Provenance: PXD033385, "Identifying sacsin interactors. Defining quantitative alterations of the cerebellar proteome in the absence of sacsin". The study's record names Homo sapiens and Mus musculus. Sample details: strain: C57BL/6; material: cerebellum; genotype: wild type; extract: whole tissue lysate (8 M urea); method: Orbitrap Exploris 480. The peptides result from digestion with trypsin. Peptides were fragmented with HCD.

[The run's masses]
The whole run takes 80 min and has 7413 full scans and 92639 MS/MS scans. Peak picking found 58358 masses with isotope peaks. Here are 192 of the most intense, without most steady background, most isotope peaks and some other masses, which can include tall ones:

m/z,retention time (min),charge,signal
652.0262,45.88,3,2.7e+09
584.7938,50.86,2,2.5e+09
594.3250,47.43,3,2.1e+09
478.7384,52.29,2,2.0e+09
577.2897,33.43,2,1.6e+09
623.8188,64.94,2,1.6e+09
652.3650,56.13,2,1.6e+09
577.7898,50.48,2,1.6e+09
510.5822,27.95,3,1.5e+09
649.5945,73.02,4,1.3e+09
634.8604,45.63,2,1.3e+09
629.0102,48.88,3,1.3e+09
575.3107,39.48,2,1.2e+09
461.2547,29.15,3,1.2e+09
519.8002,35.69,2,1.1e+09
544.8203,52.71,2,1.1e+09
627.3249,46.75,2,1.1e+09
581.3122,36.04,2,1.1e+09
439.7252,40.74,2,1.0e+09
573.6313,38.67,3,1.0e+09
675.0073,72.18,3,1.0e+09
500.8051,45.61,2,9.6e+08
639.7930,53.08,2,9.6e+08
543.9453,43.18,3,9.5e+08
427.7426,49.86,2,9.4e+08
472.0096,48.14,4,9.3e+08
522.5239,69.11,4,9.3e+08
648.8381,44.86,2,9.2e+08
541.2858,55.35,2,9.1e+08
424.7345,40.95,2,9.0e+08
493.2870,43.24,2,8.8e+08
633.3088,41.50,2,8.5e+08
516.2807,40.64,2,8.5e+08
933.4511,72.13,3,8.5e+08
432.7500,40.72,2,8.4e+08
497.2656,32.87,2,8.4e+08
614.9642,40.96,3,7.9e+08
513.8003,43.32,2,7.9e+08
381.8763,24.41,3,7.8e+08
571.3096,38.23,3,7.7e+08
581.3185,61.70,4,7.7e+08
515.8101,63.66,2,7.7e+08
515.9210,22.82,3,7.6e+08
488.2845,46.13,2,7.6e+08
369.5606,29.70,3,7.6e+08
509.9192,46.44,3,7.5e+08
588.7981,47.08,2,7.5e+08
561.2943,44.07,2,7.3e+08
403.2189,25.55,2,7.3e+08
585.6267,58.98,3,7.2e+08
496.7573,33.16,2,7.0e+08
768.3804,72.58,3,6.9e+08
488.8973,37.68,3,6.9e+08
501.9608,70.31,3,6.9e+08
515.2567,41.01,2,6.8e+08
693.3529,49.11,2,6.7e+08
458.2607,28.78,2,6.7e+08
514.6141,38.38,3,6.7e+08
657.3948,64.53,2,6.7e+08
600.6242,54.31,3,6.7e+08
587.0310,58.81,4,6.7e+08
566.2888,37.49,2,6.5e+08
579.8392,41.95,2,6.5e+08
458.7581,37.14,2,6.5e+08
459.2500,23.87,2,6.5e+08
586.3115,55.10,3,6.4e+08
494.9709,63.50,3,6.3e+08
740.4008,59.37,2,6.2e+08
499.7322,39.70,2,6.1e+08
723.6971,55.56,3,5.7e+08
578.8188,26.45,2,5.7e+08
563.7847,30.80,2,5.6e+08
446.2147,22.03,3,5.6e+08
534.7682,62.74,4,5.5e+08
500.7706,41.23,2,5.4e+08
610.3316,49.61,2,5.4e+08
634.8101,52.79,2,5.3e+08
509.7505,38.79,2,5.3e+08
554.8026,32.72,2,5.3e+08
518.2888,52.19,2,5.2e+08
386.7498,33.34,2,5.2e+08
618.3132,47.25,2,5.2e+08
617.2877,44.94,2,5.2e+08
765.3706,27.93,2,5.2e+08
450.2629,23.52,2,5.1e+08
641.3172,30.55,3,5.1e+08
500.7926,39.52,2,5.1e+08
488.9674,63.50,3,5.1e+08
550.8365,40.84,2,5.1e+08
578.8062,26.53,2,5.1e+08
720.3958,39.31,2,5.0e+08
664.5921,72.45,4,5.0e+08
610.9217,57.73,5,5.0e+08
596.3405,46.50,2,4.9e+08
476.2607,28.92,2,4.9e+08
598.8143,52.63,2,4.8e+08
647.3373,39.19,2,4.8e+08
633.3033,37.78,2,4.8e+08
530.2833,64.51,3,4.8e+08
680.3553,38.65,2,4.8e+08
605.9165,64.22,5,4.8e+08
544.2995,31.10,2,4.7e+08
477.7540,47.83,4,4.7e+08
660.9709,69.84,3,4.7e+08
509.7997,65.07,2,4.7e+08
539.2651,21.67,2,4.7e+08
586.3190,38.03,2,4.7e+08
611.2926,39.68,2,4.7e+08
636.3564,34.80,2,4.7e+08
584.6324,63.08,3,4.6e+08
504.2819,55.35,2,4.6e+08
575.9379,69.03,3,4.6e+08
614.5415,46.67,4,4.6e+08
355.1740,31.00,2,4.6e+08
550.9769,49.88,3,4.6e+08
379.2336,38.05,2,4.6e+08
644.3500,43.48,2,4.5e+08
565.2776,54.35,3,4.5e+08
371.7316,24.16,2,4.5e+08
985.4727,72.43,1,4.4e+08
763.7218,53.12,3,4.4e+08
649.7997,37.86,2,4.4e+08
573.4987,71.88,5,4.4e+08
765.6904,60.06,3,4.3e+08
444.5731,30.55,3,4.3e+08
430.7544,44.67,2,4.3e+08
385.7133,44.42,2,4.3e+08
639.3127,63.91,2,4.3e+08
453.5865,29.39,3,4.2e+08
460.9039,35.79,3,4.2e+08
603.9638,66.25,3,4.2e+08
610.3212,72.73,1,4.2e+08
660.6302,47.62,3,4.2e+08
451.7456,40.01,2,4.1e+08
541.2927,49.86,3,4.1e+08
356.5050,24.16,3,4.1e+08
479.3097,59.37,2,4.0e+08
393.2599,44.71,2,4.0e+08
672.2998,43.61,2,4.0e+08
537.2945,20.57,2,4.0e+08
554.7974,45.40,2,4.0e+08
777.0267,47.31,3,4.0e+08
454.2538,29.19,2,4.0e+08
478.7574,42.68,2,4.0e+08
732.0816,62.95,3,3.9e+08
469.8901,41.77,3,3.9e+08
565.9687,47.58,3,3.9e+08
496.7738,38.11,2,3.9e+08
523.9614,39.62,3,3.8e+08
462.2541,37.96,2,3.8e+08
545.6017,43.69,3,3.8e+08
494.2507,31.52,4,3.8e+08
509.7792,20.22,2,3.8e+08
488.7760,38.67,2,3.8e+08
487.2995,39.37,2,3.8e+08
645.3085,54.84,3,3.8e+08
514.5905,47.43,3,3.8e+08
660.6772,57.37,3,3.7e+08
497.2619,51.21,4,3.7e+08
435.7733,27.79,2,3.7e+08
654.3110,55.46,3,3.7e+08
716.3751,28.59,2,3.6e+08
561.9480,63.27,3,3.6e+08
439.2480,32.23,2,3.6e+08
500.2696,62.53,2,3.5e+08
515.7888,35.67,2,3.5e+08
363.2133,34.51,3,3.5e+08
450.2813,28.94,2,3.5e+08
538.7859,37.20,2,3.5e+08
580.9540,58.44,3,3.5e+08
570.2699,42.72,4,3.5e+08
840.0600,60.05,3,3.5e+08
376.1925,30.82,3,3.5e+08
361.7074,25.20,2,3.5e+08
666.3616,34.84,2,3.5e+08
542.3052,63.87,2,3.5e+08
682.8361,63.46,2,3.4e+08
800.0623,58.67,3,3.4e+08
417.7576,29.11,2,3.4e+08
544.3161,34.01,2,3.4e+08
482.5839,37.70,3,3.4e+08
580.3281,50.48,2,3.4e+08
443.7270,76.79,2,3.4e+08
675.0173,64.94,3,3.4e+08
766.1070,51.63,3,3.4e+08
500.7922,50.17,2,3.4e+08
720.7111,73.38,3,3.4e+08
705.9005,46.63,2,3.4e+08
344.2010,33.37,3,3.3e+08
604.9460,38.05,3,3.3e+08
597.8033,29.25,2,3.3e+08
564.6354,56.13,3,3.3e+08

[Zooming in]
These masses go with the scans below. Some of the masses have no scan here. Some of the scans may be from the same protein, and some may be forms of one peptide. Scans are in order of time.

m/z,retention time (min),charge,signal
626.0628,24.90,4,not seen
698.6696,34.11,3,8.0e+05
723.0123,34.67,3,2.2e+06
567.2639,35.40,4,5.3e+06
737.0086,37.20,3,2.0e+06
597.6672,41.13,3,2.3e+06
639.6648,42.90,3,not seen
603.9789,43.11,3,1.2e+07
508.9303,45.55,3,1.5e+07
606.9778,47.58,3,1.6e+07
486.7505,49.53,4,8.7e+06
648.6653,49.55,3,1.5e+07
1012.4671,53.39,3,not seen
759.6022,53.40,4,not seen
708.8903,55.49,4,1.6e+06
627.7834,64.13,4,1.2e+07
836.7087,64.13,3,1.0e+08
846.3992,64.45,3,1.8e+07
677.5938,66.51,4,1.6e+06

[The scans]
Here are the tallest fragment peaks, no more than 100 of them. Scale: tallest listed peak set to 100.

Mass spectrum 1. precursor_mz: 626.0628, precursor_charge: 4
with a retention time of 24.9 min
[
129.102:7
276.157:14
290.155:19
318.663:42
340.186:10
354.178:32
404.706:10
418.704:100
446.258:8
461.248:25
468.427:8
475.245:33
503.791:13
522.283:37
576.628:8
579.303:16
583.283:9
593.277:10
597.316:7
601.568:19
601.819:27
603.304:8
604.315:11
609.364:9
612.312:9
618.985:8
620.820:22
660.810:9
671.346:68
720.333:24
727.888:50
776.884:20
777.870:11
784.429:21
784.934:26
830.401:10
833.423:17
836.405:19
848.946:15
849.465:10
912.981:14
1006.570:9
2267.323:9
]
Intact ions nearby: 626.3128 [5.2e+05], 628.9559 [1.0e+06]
ID: ARVDHGAEIITQS[Phospho]PSRSSVASPR
Est. probability: 85%
From: Microtubule-associated protein 2 (Map2, P20357)
Labelled peaks:
m/z 290.155: b(5)^2+
m/z 318.663: b(6)^2+
m/z 354.178: b(7)^2+
m/z 418.704: b(8)^2+
m/z 475.245: b(9)^2+
m/z 522.283: y(10)^2+
m/z 579.303: b(5)
m/z 601.568: parent-98^4+
m/z 601.819: parent-98^4+ iso1
m/z 620.820: y(12)-98^2+
m/z 660.810: y(12)-18^2+
m/z 671.346: y(13)-98^2+
m/z 720.333: y(13)^2+
m/z 727.888: y(14)-98^2+
m/z 776.884: y(14)^2+
m/z 784.429: y(15)-98^2+
m/z 784.934: y(15)-98^2+ iso1
m/z 833.423: y(15)^2+
m/z 836.405: b(8)
m/z 848.946: y(16)-98^2+
m/z 912.981: y(18)-98^2+

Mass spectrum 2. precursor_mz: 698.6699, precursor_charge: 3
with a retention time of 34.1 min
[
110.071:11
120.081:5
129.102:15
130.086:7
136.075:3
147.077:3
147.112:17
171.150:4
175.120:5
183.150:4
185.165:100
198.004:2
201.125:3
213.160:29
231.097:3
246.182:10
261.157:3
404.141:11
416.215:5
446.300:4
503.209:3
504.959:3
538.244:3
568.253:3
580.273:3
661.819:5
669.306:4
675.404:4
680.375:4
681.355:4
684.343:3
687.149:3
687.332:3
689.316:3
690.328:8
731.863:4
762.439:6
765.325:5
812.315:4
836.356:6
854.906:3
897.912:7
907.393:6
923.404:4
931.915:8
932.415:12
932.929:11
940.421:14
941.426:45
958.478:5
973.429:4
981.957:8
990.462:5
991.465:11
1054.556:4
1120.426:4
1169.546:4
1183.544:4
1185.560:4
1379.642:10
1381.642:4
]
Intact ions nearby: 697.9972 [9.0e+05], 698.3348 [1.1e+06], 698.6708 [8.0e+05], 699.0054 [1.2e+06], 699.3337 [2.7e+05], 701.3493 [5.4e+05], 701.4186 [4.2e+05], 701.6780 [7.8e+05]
ID: IVSSNDVGH[Oxidation]DEYSTQSLVK
Est. probability: 55%
From: Spectrin beta chain, non-erythrocytic 1 (Sptbn1, Q62261), if the peptide is right
Labelled peaks:
m/z 110.071: immonium H
m/z 129.102: y(1)-18
m/z 130.086: y(1)-17
m/z 136.075: immonium Y
m/z 147.112: y(1)
m/z 185.165: a(2)
m/z 201.125: internal SL
m/z 213.160: b(2)
m/z 246.182: y(2)
m/z 404.141: internal SSND
m/z 446.300: y(4)
m/z 661.819: y(11)^2+
m/z 675.404: y(6)
m/z 690.328: y(12)^2+
m/z 762.439: y(7)
m/z 897.912: y(16)^2+
m/z 932.415: y(17)-18^2+
m/z 932.929: y(17)-17^2+
m/z 941.426: y(17)^2+
m/z 981.957: y(18)-18^2+
m/z 1054.556: y(9)
m/z 1379.642: y(12)

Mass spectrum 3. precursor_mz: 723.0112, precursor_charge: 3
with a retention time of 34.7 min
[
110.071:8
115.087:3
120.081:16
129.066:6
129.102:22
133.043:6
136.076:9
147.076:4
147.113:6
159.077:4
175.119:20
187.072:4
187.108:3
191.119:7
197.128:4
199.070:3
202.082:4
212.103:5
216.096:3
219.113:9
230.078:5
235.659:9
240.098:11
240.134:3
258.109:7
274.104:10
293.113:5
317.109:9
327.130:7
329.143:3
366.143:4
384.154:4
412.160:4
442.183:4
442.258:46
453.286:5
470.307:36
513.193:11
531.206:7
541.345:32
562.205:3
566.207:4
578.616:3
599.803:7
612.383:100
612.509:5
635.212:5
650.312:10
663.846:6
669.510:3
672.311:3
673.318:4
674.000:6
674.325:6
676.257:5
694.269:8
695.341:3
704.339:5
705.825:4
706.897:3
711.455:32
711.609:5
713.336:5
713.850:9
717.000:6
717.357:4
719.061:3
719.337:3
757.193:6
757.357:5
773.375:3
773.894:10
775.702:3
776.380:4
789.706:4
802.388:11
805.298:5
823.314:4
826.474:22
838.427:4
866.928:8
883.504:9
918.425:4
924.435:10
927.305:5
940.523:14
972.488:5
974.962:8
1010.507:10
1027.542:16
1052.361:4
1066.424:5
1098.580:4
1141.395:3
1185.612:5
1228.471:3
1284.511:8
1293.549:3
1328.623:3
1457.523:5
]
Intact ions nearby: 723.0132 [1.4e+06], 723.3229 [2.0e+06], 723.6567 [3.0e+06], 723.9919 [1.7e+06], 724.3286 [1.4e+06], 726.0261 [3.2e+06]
ID: FATDGEGYKPCDPQVIRDR
Est. probability: 99%
From: Spectrin beta chain, non-erythrocytic 1 (Sptbn1, Q62261)
Labelled peaks:
m/z 120.081: immonium F
m/z 136.076: immonium Y
m/z 175.119: y(1)
m/z 191.119: a(2)
m/z 219.113: b(2)
m/z 274.104: internal TDG
m/z 442.258: y(7)^2+
m/z 599.803: y(10)^2+
m/z 650.312: y(17)^3+
m/z 663.846: y(11)^2+
m/z 717.000: parent-18^3+
m/z 773.894: y(13)^2+
m/z 823.314: b(8)-18
m/z 838.427: y(14)^2+
m/z 866.928: y(15)^2+
m/z 883.504: y(7)
m/z 924.435: y(16)^2+
m/z 974.962: y(17)^2+
m/z 1284.511: b(12)

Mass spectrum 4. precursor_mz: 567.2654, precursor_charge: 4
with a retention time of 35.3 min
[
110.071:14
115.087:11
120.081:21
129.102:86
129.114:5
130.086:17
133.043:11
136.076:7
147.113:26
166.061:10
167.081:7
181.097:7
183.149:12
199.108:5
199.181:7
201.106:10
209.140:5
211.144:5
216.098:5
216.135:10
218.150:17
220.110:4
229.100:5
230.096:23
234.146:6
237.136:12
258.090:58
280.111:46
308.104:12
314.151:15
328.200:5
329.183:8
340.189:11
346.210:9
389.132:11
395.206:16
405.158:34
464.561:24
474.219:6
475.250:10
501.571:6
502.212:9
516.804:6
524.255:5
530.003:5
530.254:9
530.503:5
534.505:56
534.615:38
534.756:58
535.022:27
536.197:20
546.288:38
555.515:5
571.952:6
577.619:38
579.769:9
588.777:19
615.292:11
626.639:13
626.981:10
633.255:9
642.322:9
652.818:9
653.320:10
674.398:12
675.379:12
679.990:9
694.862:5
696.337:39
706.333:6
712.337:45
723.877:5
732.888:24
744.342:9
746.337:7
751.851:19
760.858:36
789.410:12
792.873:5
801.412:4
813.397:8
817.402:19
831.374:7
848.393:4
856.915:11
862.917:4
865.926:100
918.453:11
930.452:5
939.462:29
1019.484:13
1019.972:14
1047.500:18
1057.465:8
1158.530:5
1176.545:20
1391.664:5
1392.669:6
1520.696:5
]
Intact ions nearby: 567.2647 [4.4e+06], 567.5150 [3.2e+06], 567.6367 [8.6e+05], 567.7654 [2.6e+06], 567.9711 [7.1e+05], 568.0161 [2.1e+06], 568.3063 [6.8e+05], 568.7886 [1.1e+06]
ID: MPC[Carbamidomethyl]FPIESKEEEDKAEQAK
Est. probability: 99%
From: Microtubule-associated protein 2 (Map2, P20357)
Labelled peaks:
m/z 120.081: immonium F
m/z 129.102: y(1)-18
m/z 130.086: y(1)-17
m/z 133.043: immonium C(cam)
m/z 147.113: y(1)
m/z 183.149: internal PI-28
m/z 201.106: a(2)
m/z 211.144: internal PI
m/z 216.135: internal SK
m/z 218.150: y(2)
m/z 229.100: b(2)
m/z 230.096: internal PC[Carbamidomethyl]-28
m/z 258.090: internal PC[Carbamidomethyl]
m/z 280.111: internal C[Carbamidomethyl]F-28
m/z 308.104: internal C[Carbamidomethyl]F
m/z 328.200: y(3)-18
m/z 329.183: y(3)-17
m/z 340.189: internal PIE
m/z 346.210: y(3)
m/z 389.132: b(3)
m/z 395.206: y(7)^2+
m/z 405.158: internal PC[Carbamidomethyl]F
m/z 464.561: y(12)^3+
m/z 474.219: internal ESKE
m/z 475.250: y(4)
m/z 502.212: internal PC[Carbamidomethyl]FP
m/z 524.255: y(9)^2+
m/z 534.505: y(18)^4+
m/z 534.756: y(18)^4+ iso1
m/z 536.197: b(4)
m/z 546.288: y(5)
m/z 577.619: y(15)^3+
m/z 579.769: y(10)-18^2+
m/z 588.777: y(10)^2+
m/z 615.292: internal PC[Carbamidomethyl]FPI
m/z 626.639: y(16)^3+
m/z 633.255: b(5)
m/z 652.818: y(11)^2+
m/z 653.320: y(11)^2+ iso1
m/z 679.990: y(17)^3+
m/z 696.337: y(12)^2+
m/z 712.337: y(18)^3+
m/z 744.342: internal PC[Carbamidomethyl]FPIE
m/z 746.337: b(6)
m/z 751.851: y(13)-18^2+
m/z 760.858: y(13)^2+
m/z 789.410: y(7)
m/z 817.402: y(14)^2+
m/z 856.915: y(15)-18^2+
m/z 865.926: y(15)^2+
m/z 918.453: y(8)
m/z 930.452: y(16)-18^2+
m/z 939.462: y(16)^2+
m/z 1019.484: y(17)^2+
m/z 1047.500: y(9)
m/z 1158.530: y(10)-18
m/z 1176.545: y(10)
m/z 1391.664: y(12)
m/z 1392.669: y(12) iso1
m/z 1520.696: y(13)

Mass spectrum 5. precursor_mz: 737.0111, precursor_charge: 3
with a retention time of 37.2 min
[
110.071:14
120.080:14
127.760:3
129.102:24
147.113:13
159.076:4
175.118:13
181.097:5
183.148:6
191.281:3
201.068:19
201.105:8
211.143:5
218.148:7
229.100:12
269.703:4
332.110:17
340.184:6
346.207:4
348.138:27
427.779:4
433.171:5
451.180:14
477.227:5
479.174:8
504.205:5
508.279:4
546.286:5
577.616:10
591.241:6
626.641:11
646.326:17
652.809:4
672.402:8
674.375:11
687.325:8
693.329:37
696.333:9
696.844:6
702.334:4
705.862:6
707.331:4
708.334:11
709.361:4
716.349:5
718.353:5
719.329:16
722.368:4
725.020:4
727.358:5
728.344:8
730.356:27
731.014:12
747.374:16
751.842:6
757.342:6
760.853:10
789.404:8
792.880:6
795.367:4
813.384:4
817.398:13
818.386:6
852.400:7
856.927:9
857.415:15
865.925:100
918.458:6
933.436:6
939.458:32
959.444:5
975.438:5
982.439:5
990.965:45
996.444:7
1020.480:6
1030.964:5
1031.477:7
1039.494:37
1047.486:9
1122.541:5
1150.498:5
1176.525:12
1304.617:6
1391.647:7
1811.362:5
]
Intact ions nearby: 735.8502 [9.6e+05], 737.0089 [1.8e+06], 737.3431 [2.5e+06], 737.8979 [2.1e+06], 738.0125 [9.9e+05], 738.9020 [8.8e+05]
Compared with scan 4, this peptide measures about 57.02 Da lighter. Shared peaks include that scan's y(11)^2+, y(12), y(12)^2+, y(13)^2+, y(14)^2+, y(15)^2+, y(16)^2+ and y(16)^3+. Shifted by that mass, divided by the ion's charge: scan 4's b(3) to 332.110, b(4) to 479.174, y(17)^2+ to 990.965, y(18)^3+ to 693.329.
ID: MPCFPIESKEEEDKAEQAK
Est. probability: 99%
From: Microtubule-associated protein 2 (Map2, P20357)
Labelled peaks:
m/z 120.080: immonium F
m/z 129.102: y(1)-18
m/z 147.113: y(1)
m/z 183.148: internal PI-28
m/z 201.068: internal PC
m/z 201.105: a(2)
m/z 211.143: internal PI
m/z 218.148: y(2)
m/z 229.100: b(2)
m/z 332.110: b(3)
m/z 340.184: internal PIE
m/z 346.207: y(3)
m/z 348.138: internal PCF
m/z 451.180: a(4)
m/z 479.174: b(4)
m/z 546.286: y(5)
m/z 626.641: y(16)^3+
m/z 652.809: y(11)^2+
m/z 674.375: y(6)
m/z 687.325: y(12)-18^2+
m/z 693.329: y(18)^3+
m/z 696.333: y(12)^2+
m/z 731.014: parent-18^3+
m/z 751.842: y(13)-18^2+
m/z 760.853: y(13)^2+
m/z 789.404: y(7)
m/z 817.398: y(14)^2+
m/z 856.927: y(15)-18^2+
m/z 857.415: y(15)-17^2+
m/z 865.925: y(15)^2+
m/z 918.458: y(8)
m/z 939.458: y(16)^2+
m/z 982.439: y(17)-17^2+
m/z 990.965: y(17)^2+
m/z 996.444: b(17)^2+
m/z 1030.964: y(18)-17^2+
m/z 1039.494: y(18)^2+
m/z 1047.486: y(9)
m/z 1176.525: y(10)
m/z 1304.617: y(11)
m/z 1391.647: y(12)

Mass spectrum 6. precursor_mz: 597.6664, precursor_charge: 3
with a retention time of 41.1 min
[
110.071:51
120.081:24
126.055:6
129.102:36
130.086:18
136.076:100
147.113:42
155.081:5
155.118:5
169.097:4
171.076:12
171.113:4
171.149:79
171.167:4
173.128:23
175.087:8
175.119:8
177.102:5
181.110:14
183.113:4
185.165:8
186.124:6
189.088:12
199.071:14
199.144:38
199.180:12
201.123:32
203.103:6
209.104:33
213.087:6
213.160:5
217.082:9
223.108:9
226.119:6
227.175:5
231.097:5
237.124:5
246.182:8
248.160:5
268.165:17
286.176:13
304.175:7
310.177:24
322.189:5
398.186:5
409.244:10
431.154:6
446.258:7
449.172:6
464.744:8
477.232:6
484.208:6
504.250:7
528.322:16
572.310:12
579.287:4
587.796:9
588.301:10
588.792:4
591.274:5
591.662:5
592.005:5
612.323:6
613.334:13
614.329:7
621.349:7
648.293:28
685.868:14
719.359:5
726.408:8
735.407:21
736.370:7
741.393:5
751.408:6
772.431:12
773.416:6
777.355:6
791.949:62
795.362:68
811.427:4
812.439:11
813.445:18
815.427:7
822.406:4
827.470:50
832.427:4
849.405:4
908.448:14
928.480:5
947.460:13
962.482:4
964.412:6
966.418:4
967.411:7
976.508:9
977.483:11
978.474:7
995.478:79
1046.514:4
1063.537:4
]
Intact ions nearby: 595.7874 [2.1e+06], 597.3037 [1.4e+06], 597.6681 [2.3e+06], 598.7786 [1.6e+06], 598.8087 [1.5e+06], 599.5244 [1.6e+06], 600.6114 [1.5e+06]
ID: HALVEADIAIQAERVR
Est. probability: 90%
From: Spectrin beta chain, non-erythrocytic 1 (Sptbn1, Q62261)
Labelled peaks:
m/z 110.071: immonium H
m/z 175.119: y(1)
m/z 181.110: a(2)
m/z 209.104: b(2)
m/z 304.175: b(3)-18
m/z 322.189: b(3)
m/z 528.322: y(9)^2+
m/z 572.310: b(11)-18^2+
m/z 591.662: parent-18^3+
m/z 613.334: y(5)-17
m/z 621.349: y(11)^2+
m/z 685.868: y(12)^2+
m/z 726.408: y(13)-18^2+
m/z 735.407: y(13)^2+
m/z 736.370: b(7)
m/z 741.393: y(6)-17
m/z 791.949: y(14)^2+
m/z 827.470: y(15)^2+
Probable second peptide in the scan: VVSIFGNTGDGK, 2+, precursor 597.31. Ions: y(1) 147.113, b(2) 199.144, b(3) 286.176, y(5) 477.232, y(6) 591.274, y(7) 648.293, y(8) 795.362, y(9) 908.448, y(10) 995.478

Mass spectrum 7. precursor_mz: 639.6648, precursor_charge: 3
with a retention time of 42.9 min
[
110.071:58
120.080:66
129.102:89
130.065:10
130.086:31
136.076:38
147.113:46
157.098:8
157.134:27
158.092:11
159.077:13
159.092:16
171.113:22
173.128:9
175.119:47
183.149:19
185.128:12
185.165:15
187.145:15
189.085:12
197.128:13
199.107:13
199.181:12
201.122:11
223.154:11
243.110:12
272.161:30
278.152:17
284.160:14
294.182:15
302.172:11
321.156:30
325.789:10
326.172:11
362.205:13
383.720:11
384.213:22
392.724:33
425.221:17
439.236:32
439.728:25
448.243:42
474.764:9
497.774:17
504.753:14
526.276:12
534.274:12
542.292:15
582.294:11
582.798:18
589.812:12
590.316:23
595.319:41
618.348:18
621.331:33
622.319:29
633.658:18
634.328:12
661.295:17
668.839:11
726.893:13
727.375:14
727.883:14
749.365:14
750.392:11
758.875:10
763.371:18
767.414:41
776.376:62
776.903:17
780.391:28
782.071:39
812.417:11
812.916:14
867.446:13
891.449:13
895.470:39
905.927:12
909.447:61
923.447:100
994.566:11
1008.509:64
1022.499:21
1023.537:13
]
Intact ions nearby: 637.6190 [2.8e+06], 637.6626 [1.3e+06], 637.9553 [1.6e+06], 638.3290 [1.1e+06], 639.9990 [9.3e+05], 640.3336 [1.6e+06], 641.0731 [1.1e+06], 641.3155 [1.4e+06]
ID: QGRPTINQVFGEGTDAVK
Est. probability: 90%
From: Rho guanine nucleotide exchange factor TIAM1 (Tiam1, Q60610)
Labelled peaks:
m/z 120.080: immonium F
m/z 129.102: y(1)-18
m/z 130.086: y(1)-17
m/z 147.113: y(1)
m/z 158.092: a(2)
m/z 384.213: b(7)^2+
m/z 439.236: b(4)
m/z 439.728: b(8)-17^2+
m/z 448.243: b(8)^2+
m/z 497.774: b(9)^2+
m/z 590.316: y(6)
m/z 633.658: parent-18^3+
m/z 750.392: b(7)-17
m/z 767.414: b(7)
m/z 776.376: y(8)
m/z 895.470: b(8)
m/z 923.447: y(9)
m/z 1022.499: y(10)

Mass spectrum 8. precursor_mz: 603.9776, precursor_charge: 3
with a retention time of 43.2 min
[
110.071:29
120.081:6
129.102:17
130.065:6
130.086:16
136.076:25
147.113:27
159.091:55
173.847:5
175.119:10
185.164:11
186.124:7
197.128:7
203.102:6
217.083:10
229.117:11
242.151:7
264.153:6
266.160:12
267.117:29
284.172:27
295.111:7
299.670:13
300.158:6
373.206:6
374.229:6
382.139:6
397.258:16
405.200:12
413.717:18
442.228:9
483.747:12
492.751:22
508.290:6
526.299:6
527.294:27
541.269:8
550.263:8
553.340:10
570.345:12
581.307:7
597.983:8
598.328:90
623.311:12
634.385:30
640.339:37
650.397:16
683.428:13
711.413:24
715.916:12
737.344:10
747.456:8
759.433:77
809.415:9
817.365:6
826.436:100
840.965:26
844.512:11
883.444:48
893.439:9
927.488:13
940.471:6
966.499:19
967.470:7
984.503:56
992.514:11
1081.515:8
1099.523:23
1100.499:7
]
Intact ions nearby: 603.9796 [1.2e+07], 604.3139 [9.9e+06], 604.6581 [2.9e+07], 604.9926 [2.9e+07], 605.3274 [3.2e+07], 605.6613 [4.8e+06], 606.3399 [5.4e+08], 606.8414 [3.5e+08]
ID: QRLQ[Deamidated]ALDTGWNELHK
Est. probability: 70%
Could also be: Q[Deamidated]RLQALDTGWNELHK (25%)
From: Spectrin beta chain, non-erythrocytic 1 (Sptbn1, Q62261)
Labelled peaks, assuming the first:
m/z 110.071: immonium H
m/z 129.102: y(1)-18
m/z 130.086: y(1)-17
m/z 147.113: y(1)
m/z 159.091: immonium W
m/z 217.083: internal DT
m/z 229.117: internal LD
m/z 264.153: b(4)^2+
m/z 266.160: y(2)-18
m/z 284.172: y(2)
m/z 299.670: b(5)^2+
m/z 300.158: internal ALD
m/z 397.258: y(3)
m/z 405.200: y(6)-17^2+
m/z 413.717: b(7)^2+
m/z 442.228: y(7)^2+
m/z 483.747: b(9)-18^2+
m/z 492.751: b(9)^2+
m/z 508.290: y(4)-18
m/z 526.299: y(4)
m/z 527.294: b(4)
m/z 550.263: y(9)^2+
m/z 581.307: b(5)-17
m/z 597.983: parent-18^3+
m/z 598.328: b(5)
m/z 623.311: y(5)-17
m/z 640.339: y(5)
m/z 711.413: b(6)
m/z 809.415: b(7)-17
m/z 826.436: b(7)
m/z 883.444: y(7)
m/z 927.488: b(8)
m/z 966.499: b(9)-18
m/z 967.470: b(9)-17
m/z 984.503: b(9)
m/z 1081.515: y(9)-18
m/z 1099.523: y(9)

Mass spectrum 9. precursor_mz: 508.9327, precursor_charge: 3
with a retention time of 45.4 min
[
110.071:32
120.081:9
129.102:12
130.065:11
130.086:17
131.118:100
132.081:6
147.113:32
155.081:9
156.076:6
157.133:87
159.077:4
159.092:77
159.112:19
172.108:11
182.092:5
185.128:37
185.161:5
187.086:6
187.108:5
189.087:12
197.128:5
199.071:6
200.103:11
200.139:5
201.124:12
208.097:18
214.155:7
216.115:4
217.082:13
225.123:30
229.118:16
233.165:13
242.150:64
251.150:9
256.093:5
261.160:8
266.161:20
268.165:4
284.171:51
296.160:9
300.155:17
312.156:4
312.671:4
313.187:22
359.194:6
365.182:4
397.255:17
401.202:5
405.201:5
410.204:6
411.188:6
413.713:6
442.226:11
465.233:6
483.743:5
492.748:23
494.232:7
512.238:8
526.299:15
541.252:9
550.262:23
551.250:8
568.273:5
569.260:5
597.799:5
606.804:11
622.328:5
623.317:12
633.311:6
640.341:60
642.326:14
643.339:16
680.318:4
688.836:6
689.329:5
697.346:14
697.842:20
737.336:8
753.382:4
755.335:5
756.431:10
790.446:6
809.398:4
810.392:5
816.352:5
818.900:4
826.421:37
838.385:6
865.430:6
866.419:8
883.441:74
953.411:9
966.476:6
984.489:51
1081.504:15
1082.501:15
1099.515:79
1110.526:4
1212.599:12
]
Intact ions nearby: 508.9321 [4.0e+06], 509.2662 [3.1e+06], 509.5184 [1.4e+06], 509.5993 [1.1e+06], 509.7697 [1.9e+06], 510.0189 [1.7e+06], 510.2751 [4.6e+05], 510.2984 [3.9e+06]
ID: LQALDTGWNELHK
Est. probability: 99%
From: Spectrin beta chain, non-erythrocytic 1 (Sptbn1, Q62261)
Labelled peaks:
m/z 110.071: immonium H
m/z 129.102: y(1)-18
m/z 130.086: y(1)-17
m/z 147.113: y(1)
m/z 157.133: internal AL-28
m/z 159.077: internal TG
m/z 159.092: immonium W
m/z 172.108: internal QA-28
m/z 185.128: internal AL
m/z 189.087: internal DT-28
m/z 199.071: internal DT-18
m/z 200.103: internal QA
m/z 201.124: internal LD-28
m/z 214.155: a(2)
m/z 217.082: internal DT
m/z 225.123: b(2)-17
m/z 229.118: internal LD
m/z 242.150: b(2)
m/z 251.150: internal LH
m/z 266.161: y(2)-18
m/z 284.171: y(2)
m/z 296.160: b(3)-17
m/z 300.155: internal ALD
m/z 313.187: b(3)
m/z 397.255: y(3)
m/z 401.202: internal ALDT
m/z 405.201: y(6)-17^2+
m/z 413.713: y(6)^2+
m/z 442.226: y(7)^2+
m/z 483.743: y(8)-18^2+
m/z 492.748: y(8)^2+
m/z 494.232: internal NELH
m/z 526.299: y(4)
m/z 541.252: y(9)-18^2+
m/z 550.262: y(9)^2+
m/z 597.799: y(10)-18^2+
m/z 606.804: y(10)^2+
m/z 622.328: y(5)-18
m/z 623.317: y(5)-17
m/z 633.311: y(11)-18^2+
m/z 640.341: y(5)
m/z 642.326: y(11)^2+
m/z 697.346: y(12)-18^2+
m/z 697.842: y(12)-17^2+
m/z 809.398: y(6)-17
m/z 826.421: y(6)
m/z 865.430: y(7)-18
m/z 866.419: y(7)-17
m/z 883.441: y(7)
m/z 966.476: y(8)-18
m/z 984.489: y(8)
m/z 1081.504: y(9)-18
m/z 1082.501: y(9)-18 iso1
m/z 1099.515: y(9)
m/z 1110.526: b(10)-18
m/z 1212.599: y(10)

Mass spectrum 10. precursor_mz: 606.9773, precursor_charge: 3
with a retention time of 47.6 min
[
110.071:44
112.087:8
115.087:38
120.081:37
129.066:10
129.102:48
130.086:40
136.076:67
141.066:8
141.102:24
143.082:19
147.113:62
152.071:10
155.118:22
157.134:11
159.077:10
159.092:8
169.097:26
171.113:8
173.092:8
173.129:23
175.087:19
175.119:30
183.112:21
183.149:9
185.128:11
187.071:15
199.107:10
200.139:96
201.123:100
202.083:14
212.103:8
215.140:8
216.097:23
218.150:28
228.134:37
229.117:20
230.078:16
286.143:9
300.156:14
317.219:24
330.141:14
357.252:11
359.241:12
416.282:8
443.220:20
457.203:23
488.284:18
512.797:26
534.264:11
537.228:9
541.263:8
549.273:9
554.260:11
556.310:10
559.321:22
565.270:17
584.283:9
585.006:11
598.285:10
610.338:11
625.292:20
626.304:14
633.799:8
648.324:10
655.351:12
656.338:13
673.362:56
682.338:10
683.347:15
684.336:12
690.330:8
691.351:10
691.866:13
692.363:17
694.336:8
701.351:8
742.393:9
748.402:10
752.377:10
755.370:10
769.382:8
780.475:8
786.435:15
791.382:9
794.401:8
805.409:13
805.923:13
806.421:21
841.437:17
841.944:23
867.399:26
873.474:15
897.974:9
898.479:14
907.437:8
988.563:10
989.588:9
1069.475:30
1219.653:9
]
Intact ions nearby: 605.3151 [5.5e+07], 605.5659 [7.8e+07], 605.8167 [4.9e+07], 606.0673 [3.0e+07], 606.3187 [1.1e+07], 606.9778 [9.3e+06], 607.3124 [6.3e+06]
ID: SQNIITDSSSLNAEAIR
Est. probability: 90%
From: Spectrin beta chain, non-erythrocytic 1 (Sptbn1, Q62261)
Labelled peaks:
m/z 112.087: immonium R-17
m/z 175.119: y(1)
m/z 216.097: b(2)
m/z 330.141: b(3)
m/z 359.241: y(3)
m/z 443.220: b(4)
m/z 488.284: y(4)
m/z 556.310: b(5)
m/z 559.321: y(5)
m/z 655.351: y(6)-18
m/z 656.338: y(6)-17
m/z 673.362: y(6)
m/z 786.435: y(7)
m/z 873.474: y(8)

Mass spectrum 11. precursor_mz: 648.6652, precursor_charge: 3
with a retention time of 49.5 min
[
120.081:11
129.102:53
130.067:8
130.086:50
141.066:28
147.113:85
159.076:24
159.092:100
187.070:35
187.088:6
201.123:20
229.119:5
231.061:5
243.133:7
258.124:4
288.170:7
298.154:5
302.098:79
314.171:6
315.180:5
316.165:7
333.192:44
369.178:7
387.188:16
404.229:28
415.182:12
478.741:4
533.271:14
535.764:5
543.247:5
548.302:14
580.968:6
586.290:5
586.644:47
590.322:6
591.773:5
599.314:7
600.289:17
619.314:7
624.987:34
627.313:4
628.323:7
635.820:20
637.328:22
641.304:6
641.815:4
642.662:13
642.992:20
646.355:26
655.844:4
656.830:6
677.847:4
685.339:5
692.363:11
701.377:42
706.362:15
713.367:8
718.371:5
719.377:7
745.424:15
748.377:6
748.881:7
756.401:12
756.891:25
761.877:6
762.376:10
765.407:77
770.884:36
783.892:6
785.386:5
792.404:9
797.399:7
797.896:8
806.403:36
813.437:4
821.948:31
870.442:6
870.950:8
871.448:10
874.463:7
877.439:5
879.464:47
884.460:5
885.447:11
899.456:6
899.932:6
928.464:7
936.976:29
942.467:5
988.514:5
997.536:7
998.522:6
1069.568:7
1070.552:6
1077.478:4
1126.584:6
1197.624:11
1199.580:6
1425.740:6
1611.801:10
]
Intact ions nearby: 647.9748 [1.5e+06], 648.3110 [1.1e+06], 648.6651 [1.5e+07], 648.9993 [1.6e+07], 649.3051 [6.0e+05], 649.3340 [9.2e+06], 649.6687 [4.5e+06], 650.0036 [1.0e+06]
ID: ADDIQKRENEVLEAWK
Est. probability: 99%
From: Spectrin beta chain, non-erythrocytic 1 (Sptbn1, Q62261)
Labelled peaks:
m/z 129.102: y(1)-18
m/z 130.086: y(1)-17
m/z 147.113: y(1)
m/z 159.076: a(2)
m/z 159.092: immonium W
m/z 187.070: b(2)
m/z 201.123: internal DI-28
m/z 229.119: internal DI
m/z 231.061: internal DD
m/z 243.133: internal LE
m/z 258.124: internal AW
m/z 302.098: b(3)
m/z 314.171: internal LEA
m/z 315.180: y(2)-18
m/z 316.165: y(2)-17
m/z 333.192: y(2)
m/z 387.188: a(4)
m/z 404.229: y(3)
m/z 415.182: b(4)
m/z 478.741: b(8)^2+
m/z 533.271: y(4)
m/z 535.764: b(9)^2+
m/z 548.302: y(13)^3+
m/z 586.644: y(14)^3+
m/z 591.773: b(10)-17^2+
m/z 600.289: b(10)^2+
m/z 624.987: y(15)^3+
m/z 628.323: y(10)-18^2+
m/z 637.328: y(10)^2+
m/z 641.304: b(11)-17^2+
m/z 642.662: parent-18^3+
m/z 642.992: parent-17^3+
m/z 646.355: y(5)
m/z 701.377: y(11)^2+
m/z 706.362: b(12)^2+
m/z 745.424: y(6)
m/z 756.401: y(12)-18^2+
m/z 756.891: y(12)-17^2+
m/z 761.877: b(13)-18^2+
m/z 762.376: b(13)-17^2+
m/z 765.407: y(12)^2+
m/z 770.884: b(13)^2+
m/z 797.399: b(14)-18^2+
m/z 797.896: b(14)-17^2+
m/z 806.403: b(14)^2+
m/z 813.437: y(13)-17^2+
m/z 821.948: y(13)^2+
m/z 870.950: y(14)-17^2+
m/z 871.448: y(14)-17^2+ iso1
m/z 874.463: y(7)
m/z 879.464: y(14)^2+
m/z 928.464: y(15)-17^2+
m/z 936.976: y(15)^2+
m/z 988.514: y(8)
m/z 1611.801: b(14)

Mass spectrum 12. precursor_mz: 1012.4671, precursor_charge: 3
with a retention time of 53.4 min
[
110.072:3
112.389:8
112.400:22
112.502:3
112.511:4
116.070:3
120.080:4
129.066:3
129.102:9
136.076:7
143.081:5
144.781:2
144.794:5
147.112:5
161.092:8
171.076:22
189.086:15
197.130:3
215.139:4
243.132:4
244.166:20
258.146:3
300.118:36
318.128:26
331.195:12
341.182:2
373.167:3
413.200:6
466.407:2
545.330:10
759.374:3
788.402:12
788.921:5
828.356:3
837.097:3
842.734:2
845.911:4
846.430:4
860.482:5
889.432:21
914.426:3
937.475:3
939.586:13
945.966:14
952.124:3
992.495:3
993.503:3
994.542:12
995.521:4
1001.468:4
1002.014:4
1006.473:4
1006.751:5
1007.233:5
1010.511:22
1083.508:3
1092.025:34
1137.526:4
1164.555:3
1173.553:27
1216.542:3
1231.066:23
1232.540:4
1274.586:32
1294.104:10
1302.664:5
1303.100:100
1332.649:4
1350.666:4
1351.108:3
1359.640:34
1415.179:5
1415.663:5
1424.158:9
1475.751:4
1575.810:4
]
ID: STELGSDYYELSDSRGSAQESLDTISPK
Est. probability: 99%
From: Microtubule-associated protein 2 (Map2, P20357)
Labelled peaks:
m/z 129.102: y(1)-18
m/z 136.076: immonium Y
m/z 147.112: y(1)
m/z 161.092: a(2)
m/z 171.076: b(2)-18
m/z 189.086: b(2)
m/z 197.130: internal TI-18
m/z 215.139: internal TI
m/z 243.132: internal EL
m/z 244.166: y(2)
m/z 258.146: internal LGS
m/z 300.118: b(3)-18
m/z 318.128: b(3)
m/z 331.195: y(3)
m/z 413.200: b(4)-18
m/z 545.330: y(5)
m/z 788.402: y(15)^2+
m/z 845.911: y(16)^2+
m/z 860.482: y(8)
m/z 889.432: y(17)^2+
m/z 945.966: y(18)^2+
m/z 1006.473: parent-18^3+
m/z 1083.508: y(20)-17^2+
m/z 1092.025: y(20)^2+
m/z 1164.555: y(21)-18^2+
m/z 1173.553: y(21)^2+
m/z 1231.066: y(22)^2+
m/z 1274.586: y(23)^2+
m/z 1294.104: y(24)-18^2+
m/z 1303.100: y(24)^2+
m/z 1332.649: y(13)
m/z 1351.108: y(25)-17^2+
m/z 1359.640: y(25)^2+
m/z 1415.663: y(26)-17^2+
m/z 1424.158: y(26)^2+
m/z 1575.810: y(15)

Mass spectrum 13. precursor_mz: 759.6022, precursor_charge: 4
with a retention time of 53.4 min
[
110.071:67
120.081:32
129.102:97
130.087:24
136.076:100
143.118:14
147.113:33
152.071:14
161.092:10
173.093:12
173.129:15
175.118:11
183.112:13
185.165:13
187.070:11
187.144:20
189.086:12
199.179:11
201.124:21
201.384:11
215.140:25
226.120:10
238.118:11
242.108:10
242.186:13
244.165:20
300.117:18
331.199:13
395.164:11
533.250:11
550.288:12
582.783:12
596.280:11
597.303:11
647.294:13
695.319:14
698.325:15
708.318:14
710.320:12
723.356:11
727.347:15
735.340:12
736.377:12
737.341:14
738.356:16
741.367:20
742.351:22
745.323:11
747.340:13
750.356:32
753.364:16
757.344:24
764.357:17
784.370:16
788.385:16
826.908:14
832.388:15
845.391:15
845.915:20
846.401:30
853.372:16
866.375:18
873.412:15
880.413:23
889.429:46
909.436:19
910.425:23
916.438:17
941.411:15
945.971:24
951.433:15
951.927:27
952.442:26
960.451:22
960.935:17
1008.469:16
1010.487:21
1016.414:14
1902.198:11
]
Same neutral mass as scan 12, at another charge and at about the same time. The peaks in common include that scan's b(2), y(1), y(2), y(3), y(16)^2+, y(17)^2+ and y(18)^2+.
ID: STELGSDYYELSDSRGSAQESLDTISPK
Est. probability: 90%
From: Microtubule-associated protein 2 (Map2, P20357)
Labelled peaks:
m/z 129.102: y(1)-18
m/z 130.087: y(1)-17
m/z 136.076: immonium Y
m/z 147.113: y(1)
m/z 161.092: a(2)
m/z 189.086: b(2)
m/z 244.165: y(2)
m/z 300.117: b(3)-18
m/z 331.199: y(3)
m/z 550.288: y(10)-18^2+
m/z 736.377: y(14)-17^2+
m/z 845.915: y(16)^2+
m/z 853.372: b(8)
m/z 880.413: y(17)-18^2+
m/z 889.429: y(17)^2+
m/z 945.971: y(18)^2+
m/z 1010.487: y(19)^2+
m/z 1016.414: b(9)

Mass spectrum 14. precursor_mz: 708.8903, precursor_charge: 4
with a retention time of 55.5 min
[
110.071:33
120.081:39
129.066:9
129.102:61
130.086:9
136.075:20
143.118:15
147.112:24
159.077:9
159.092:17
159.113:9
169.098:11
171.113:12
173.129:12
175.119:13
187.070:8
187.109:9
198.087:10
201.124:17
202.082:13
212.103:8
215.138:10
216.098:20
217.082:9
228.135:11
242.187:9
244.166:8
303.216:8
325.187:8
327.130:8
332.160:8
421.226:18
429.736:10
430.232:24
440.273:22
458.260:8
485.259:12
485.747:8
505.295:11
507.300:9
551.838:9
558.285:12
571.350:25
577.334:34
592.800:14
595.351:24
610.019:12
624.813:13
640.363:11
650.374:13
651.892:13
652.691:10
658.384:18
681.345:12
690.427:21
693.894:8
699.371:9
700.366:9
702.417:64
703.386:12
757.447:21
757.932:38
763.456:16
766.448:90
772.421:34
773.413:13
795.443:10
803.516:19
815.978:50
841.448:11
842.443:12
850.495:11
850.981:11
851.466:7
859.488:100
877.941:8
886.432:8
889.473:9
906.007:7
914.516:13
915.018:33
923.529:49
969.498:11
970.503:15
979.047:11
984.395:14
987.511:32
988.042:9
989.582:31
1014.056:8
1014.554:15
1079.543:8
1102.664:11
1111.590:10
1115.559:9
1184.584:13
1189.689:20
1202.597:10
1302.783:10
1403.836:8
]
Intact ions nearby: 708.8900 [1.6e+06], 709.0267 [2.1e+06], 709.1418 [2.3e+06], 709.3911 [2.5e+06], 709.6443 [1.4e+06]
ID: KLSELSNSQQSVQTLSLWLIHHRK
Est. probability: 99%
From: Regulation of nuclear pre-mRNA domain-containing protein 1B (Rprd1b, Q9CSU0) (or a close relative)
Labelled peaks:
m/z 110.071: immonium H
m/z 129.102: y(1)-18
m/z 130.086: y(1)-17
m/z 147.112: y(1)
m/z 159.092: immonium W
m/z 159.113: internal SV-28
m/z 169.098: internal SV-18
m/z 173.129: internal LS-28
m/z 187.109: internal SV
m/z 198.087: internal SQ-18
m/z 201.124: internal LS
m/z 202.082: internal SN
m/z 215.138: internal TL
m/z 216.098: internal SQ
m/z 217.082: internal SE
m/z 228.135: internal VQ
m/z 242.187: b(2)
m/z 303.216: y(2)
m/z 421.226: b(8)-18^2+
m/z 430.232: b(8)^2+
m/z 440.273: y(3)
m/z 458.260: b(4)
m/z 485.259: b(9)-18^2+
m/z 485.747: b(9)-17^2+
m/z 551.838: y(8)^2+
m/z 558.285: b(10)^2+
m/z 571.350: b(5)
m/z 577.334: y(4)
m/z 592.800: b(11)-18^2+
m/z 595.351: y(9)^2+
m/z 640.363: b(6)-18
m/z 651.892: y(10)^2+
m/z 658.384: b(6)
m/z 690.427: y(5)
m/z 693.894: y(11)-17^2+
m/z 702.417: y(11)^2+
m/z 757.447: y(12)-18^2+
m/z 757.932: y(12)-17^2+
m/z 766.448: y(12)^2+
m/z 772.421: b(7)
m/z 815.978: y(13)^2+
m/z 841.448: b(8)-18
m/z 850.495: y(14)-18^2+
m/z 850.981: y(14)-17^2+
m/z 859.488: y(14)^2+
m/z 914.516: y(15)-18^2+
m/z 915.018: y(15)-17^2+
m/z 923.529: y(15)^2+
m/z 969.498: b(9)-18
m/z 970.503: b(9)-17
m/z 979.047: y(16)-17^2+
m/z 987.511: b(9)
m/z 989.582: y(7)
m/z 1102.664: y(8)
m/z 1115.559: b(10)
m/z 1184.584: b(11)-18
m/z 1189.689: y(9)
m/z 1202.597: b(11)
m/z 1302.783: y(10)
m/z 1403.836: y(11)

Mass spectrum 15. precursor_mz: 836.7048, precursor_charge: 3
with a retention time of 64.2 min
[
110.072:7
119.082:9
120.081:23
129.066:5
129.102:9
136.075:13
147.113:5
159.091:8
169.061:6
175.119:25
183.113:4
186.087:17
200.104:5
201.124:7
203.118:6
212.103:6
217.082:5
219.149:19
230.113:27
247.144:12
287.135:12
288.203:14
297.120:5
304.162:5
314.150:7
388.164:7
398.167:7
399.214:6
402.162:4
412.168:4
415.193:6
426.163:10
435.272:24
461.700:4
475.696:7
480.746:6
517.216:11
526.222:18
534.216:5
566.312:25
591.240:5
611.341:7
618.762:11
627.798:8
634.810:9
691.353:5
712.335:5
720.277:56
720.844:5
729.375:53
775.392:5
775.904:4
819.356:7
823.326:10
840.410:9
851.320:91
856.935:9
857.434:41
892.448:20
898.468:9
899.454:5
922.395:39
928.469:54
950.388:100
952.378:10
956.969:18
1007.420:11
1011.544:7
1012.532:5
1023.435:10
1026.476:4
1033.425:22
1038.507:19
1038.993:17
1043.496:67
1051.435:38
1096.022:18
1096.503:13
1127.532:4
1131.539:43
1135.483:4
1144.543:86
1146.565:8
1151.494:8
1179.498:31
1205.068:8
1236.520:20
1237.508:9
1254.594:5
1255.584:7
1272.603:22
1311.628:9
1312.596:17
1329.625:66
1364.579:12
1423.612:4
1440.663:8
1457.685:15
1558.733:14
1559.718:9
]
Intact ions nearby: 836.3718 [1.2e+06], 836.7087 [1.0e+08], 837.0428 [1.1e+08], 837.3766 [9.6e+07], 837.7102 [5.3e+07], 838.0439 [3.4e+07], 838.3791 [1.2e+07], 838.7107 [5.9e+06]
ID: MRDMGEMVTQGQTDAQYMFLR
Est. probability: 99%
From: Spectrin beta chain, non-erythrocytic 1 (Sptbn1, Q62261)
Labelled peaks:
m/z 120.081: immonium F
m/z 136.075: immonium Y
m/z 175.119: y(1)
m/z 183.113: internal VT-18
m/z 186.087: internal QG
m/z 200.104: internal AQ
m/z 201.124: internal VT
m/z 212.103: internal TQ-18
m/z 217.082: internal TD
m/z 230.113: internal TQ
m/z 287.135: internal TQG
m/z 288.203: y(2)
m/z 402.162: internal GQTD
m/z 415.193: internal TQGQ
m/z 426.163: b(7)^2+
m/z 435.272: y(3)
m/z 475.696: b(8)^2+
m/z 517.216: b(9)-18^2+
m/z 526.222: b(9)^2+
m/z 534.216: b(4)
m/z 566.312: y(4)
m/z 591.240: b(5)
m/z 618.762: b(11)^2+
m/z 627.798: y(10)-18^2+
m/z 720.277: b(6)
m/z 729.375: y(5)
m/z 823.326: a(7)
m/z 840.410: y(6)-17
m/z 851.320: b(7)
m/z 857.434: y(6)
m/z 922.395: a(8)
m/z 928.469: y(7)
m/z 950.388: b(8)
m/z 1023.435: a(9)
m/z 1026.476: y(8)-17
m/z 1033.425: b(9)-18
m/z 1043.496: y(8)
m/z 1051.435: b(9)
m/z 1144.543: y(9)
m/z 1151.494: a(10)
m/z 1179.498: b(10)
m/z 1236.520: b(11)
m/z 1254.594: y(10)-18
m/z 1255.584: y(10)-17
m/z 1272.603: y(10)
m/z 1312.596: y(11)-17
m/z 1329.625: y(11)
m/z 1364.579: b(12)
m/z 1440.663: y(12)-17
m/z 1457.685: y(12)
m/z 1558.733: y(13)

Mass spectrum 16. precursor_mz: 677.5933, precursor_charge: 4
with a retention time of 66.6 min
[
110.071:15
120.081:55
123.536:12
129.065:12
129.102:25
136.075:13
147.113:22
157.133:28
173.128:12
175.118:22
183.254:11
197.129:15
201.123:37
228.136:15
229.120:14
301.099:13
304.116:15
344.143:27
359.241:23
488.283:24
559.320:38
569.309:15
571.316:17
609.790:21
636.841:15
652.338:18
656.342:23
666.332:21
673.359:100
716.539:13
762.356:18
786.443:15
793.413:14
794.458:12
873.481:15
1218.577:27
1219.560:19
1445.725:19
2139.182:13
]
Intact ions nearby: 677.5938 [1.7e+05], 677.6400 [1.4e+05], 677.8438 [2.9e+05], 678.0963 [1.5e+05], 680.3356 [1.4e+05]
Against scan 10, the neutral mass is about 888.43 Da heavier. The peaks in common include that scan's y(1), y(3), y(4), y(5), y(6), y(7) and y(8). Shifted by that mass: scan 10's b(3) to 1218.577 (b(10) here).
ID: IDDIFERSQNIITDSSSLNAEAIR
Est. probability: 90%
From: Spectrin beta chain, non-erythrocytic 1 (Sptbn1, Q62261)
Labelled peaks:
m/z 120.081: immonium F
m/z 175.118: y(1)
m/z 201.123: a(2)
m/z 228.136: internal NI
m/z 229.120: b(2)
m/z 304.116: internal TDS
m/z 344.143: b(3)
m/z 359.241: y(3)
m/z 488.283: y(4)
m/z 559.320: y(5)
m/z 609.790: b(10)^2+
m/z 656.342: y(6)-17
m/z 666.332: b(11)^2+
m/z 673.359: y(6)
m/z 786.443: y(7)
m/z 793.413: y(15)-18^2+
m/z 873.481: y(8)
m/z 1218.577: b(10)

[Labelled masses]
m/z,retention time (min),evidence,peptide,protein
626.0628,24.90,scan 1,ARVDHGAEIITQS[Phospho]PSRSSVASPR,Map2
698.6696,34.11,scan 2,IVSSNDVGH[Oxidation]DEYSTQSLVK (uncertain),"Sptbn1, if the peptide is right"
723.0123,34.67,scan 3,FATDGEGYKPCDPQVIRDR,Sptbn1
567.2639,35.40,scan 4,MPC[Carbamidomethyl]FPIESKEEEDKAEQAK,Map2
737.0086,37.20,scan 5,MPCFPIESKEEEDKAEQAK,Map2
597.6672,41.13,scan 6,HALVEADIAIQAERVR,Sptbn1
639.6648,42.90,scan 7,QGRPTINQVFGEGTDAVK,Tiam1
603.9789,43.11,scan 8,QRLQ[Deamidated]ALDTGWNELHK (site uncertain),Sptbn1
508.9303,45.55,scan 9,LQALDTGWNELHK,Sptbn1
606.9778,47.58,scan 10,SQNIITDSSSLNAEAIR,Sptbn1
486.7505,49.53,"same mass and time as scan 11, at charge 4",ADDIQKRENEVLEAWK,Sptbn1
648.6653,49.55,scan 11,ADDIQKRENEVLEAWK,Sptbn1
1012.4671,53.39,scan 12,STELGSDYYELSDSRGSAQESLDTISPK,Map2
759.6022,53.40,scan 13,STELGSDYYELSDSRGSAQESLDTISPK,Map2
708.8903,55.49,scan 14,KLSELSNSQQSVQTLSLWLIHHRK,Rprd1b (or a close relative)
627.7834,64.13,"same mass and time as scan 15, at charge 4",MRDMGEMVTQGQTDAQYMFLR,Sptbn1
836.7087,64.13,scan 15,MRDMGEMVTQGQTDAQYMFLR,Sptbn1
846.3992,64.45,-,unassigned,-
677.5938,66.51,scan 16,IDDIFERSQNIITDSSSLNAEAIR,Sptbn1

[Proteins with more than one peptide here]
- Scans 1, 4, 5, 12 and 13: 3 peptides of Microtubule-associated protein 2 (Map2, P20357). These scans cover residues 583-610, 757-775 and 1771-1793 of its 1828 residues.
- Scans 3, 6, 8, 9, 10, 11, 15 and 16: 8 peptides of Spectrin beta chain, non-erythrocytic 1 (Sptbn1, Q62261). These scans cover residues 570-585, 594-612, 1121-1156, 1541-1564 and 1879-1894 of its 2363 residues. Scan 2 may belong here too.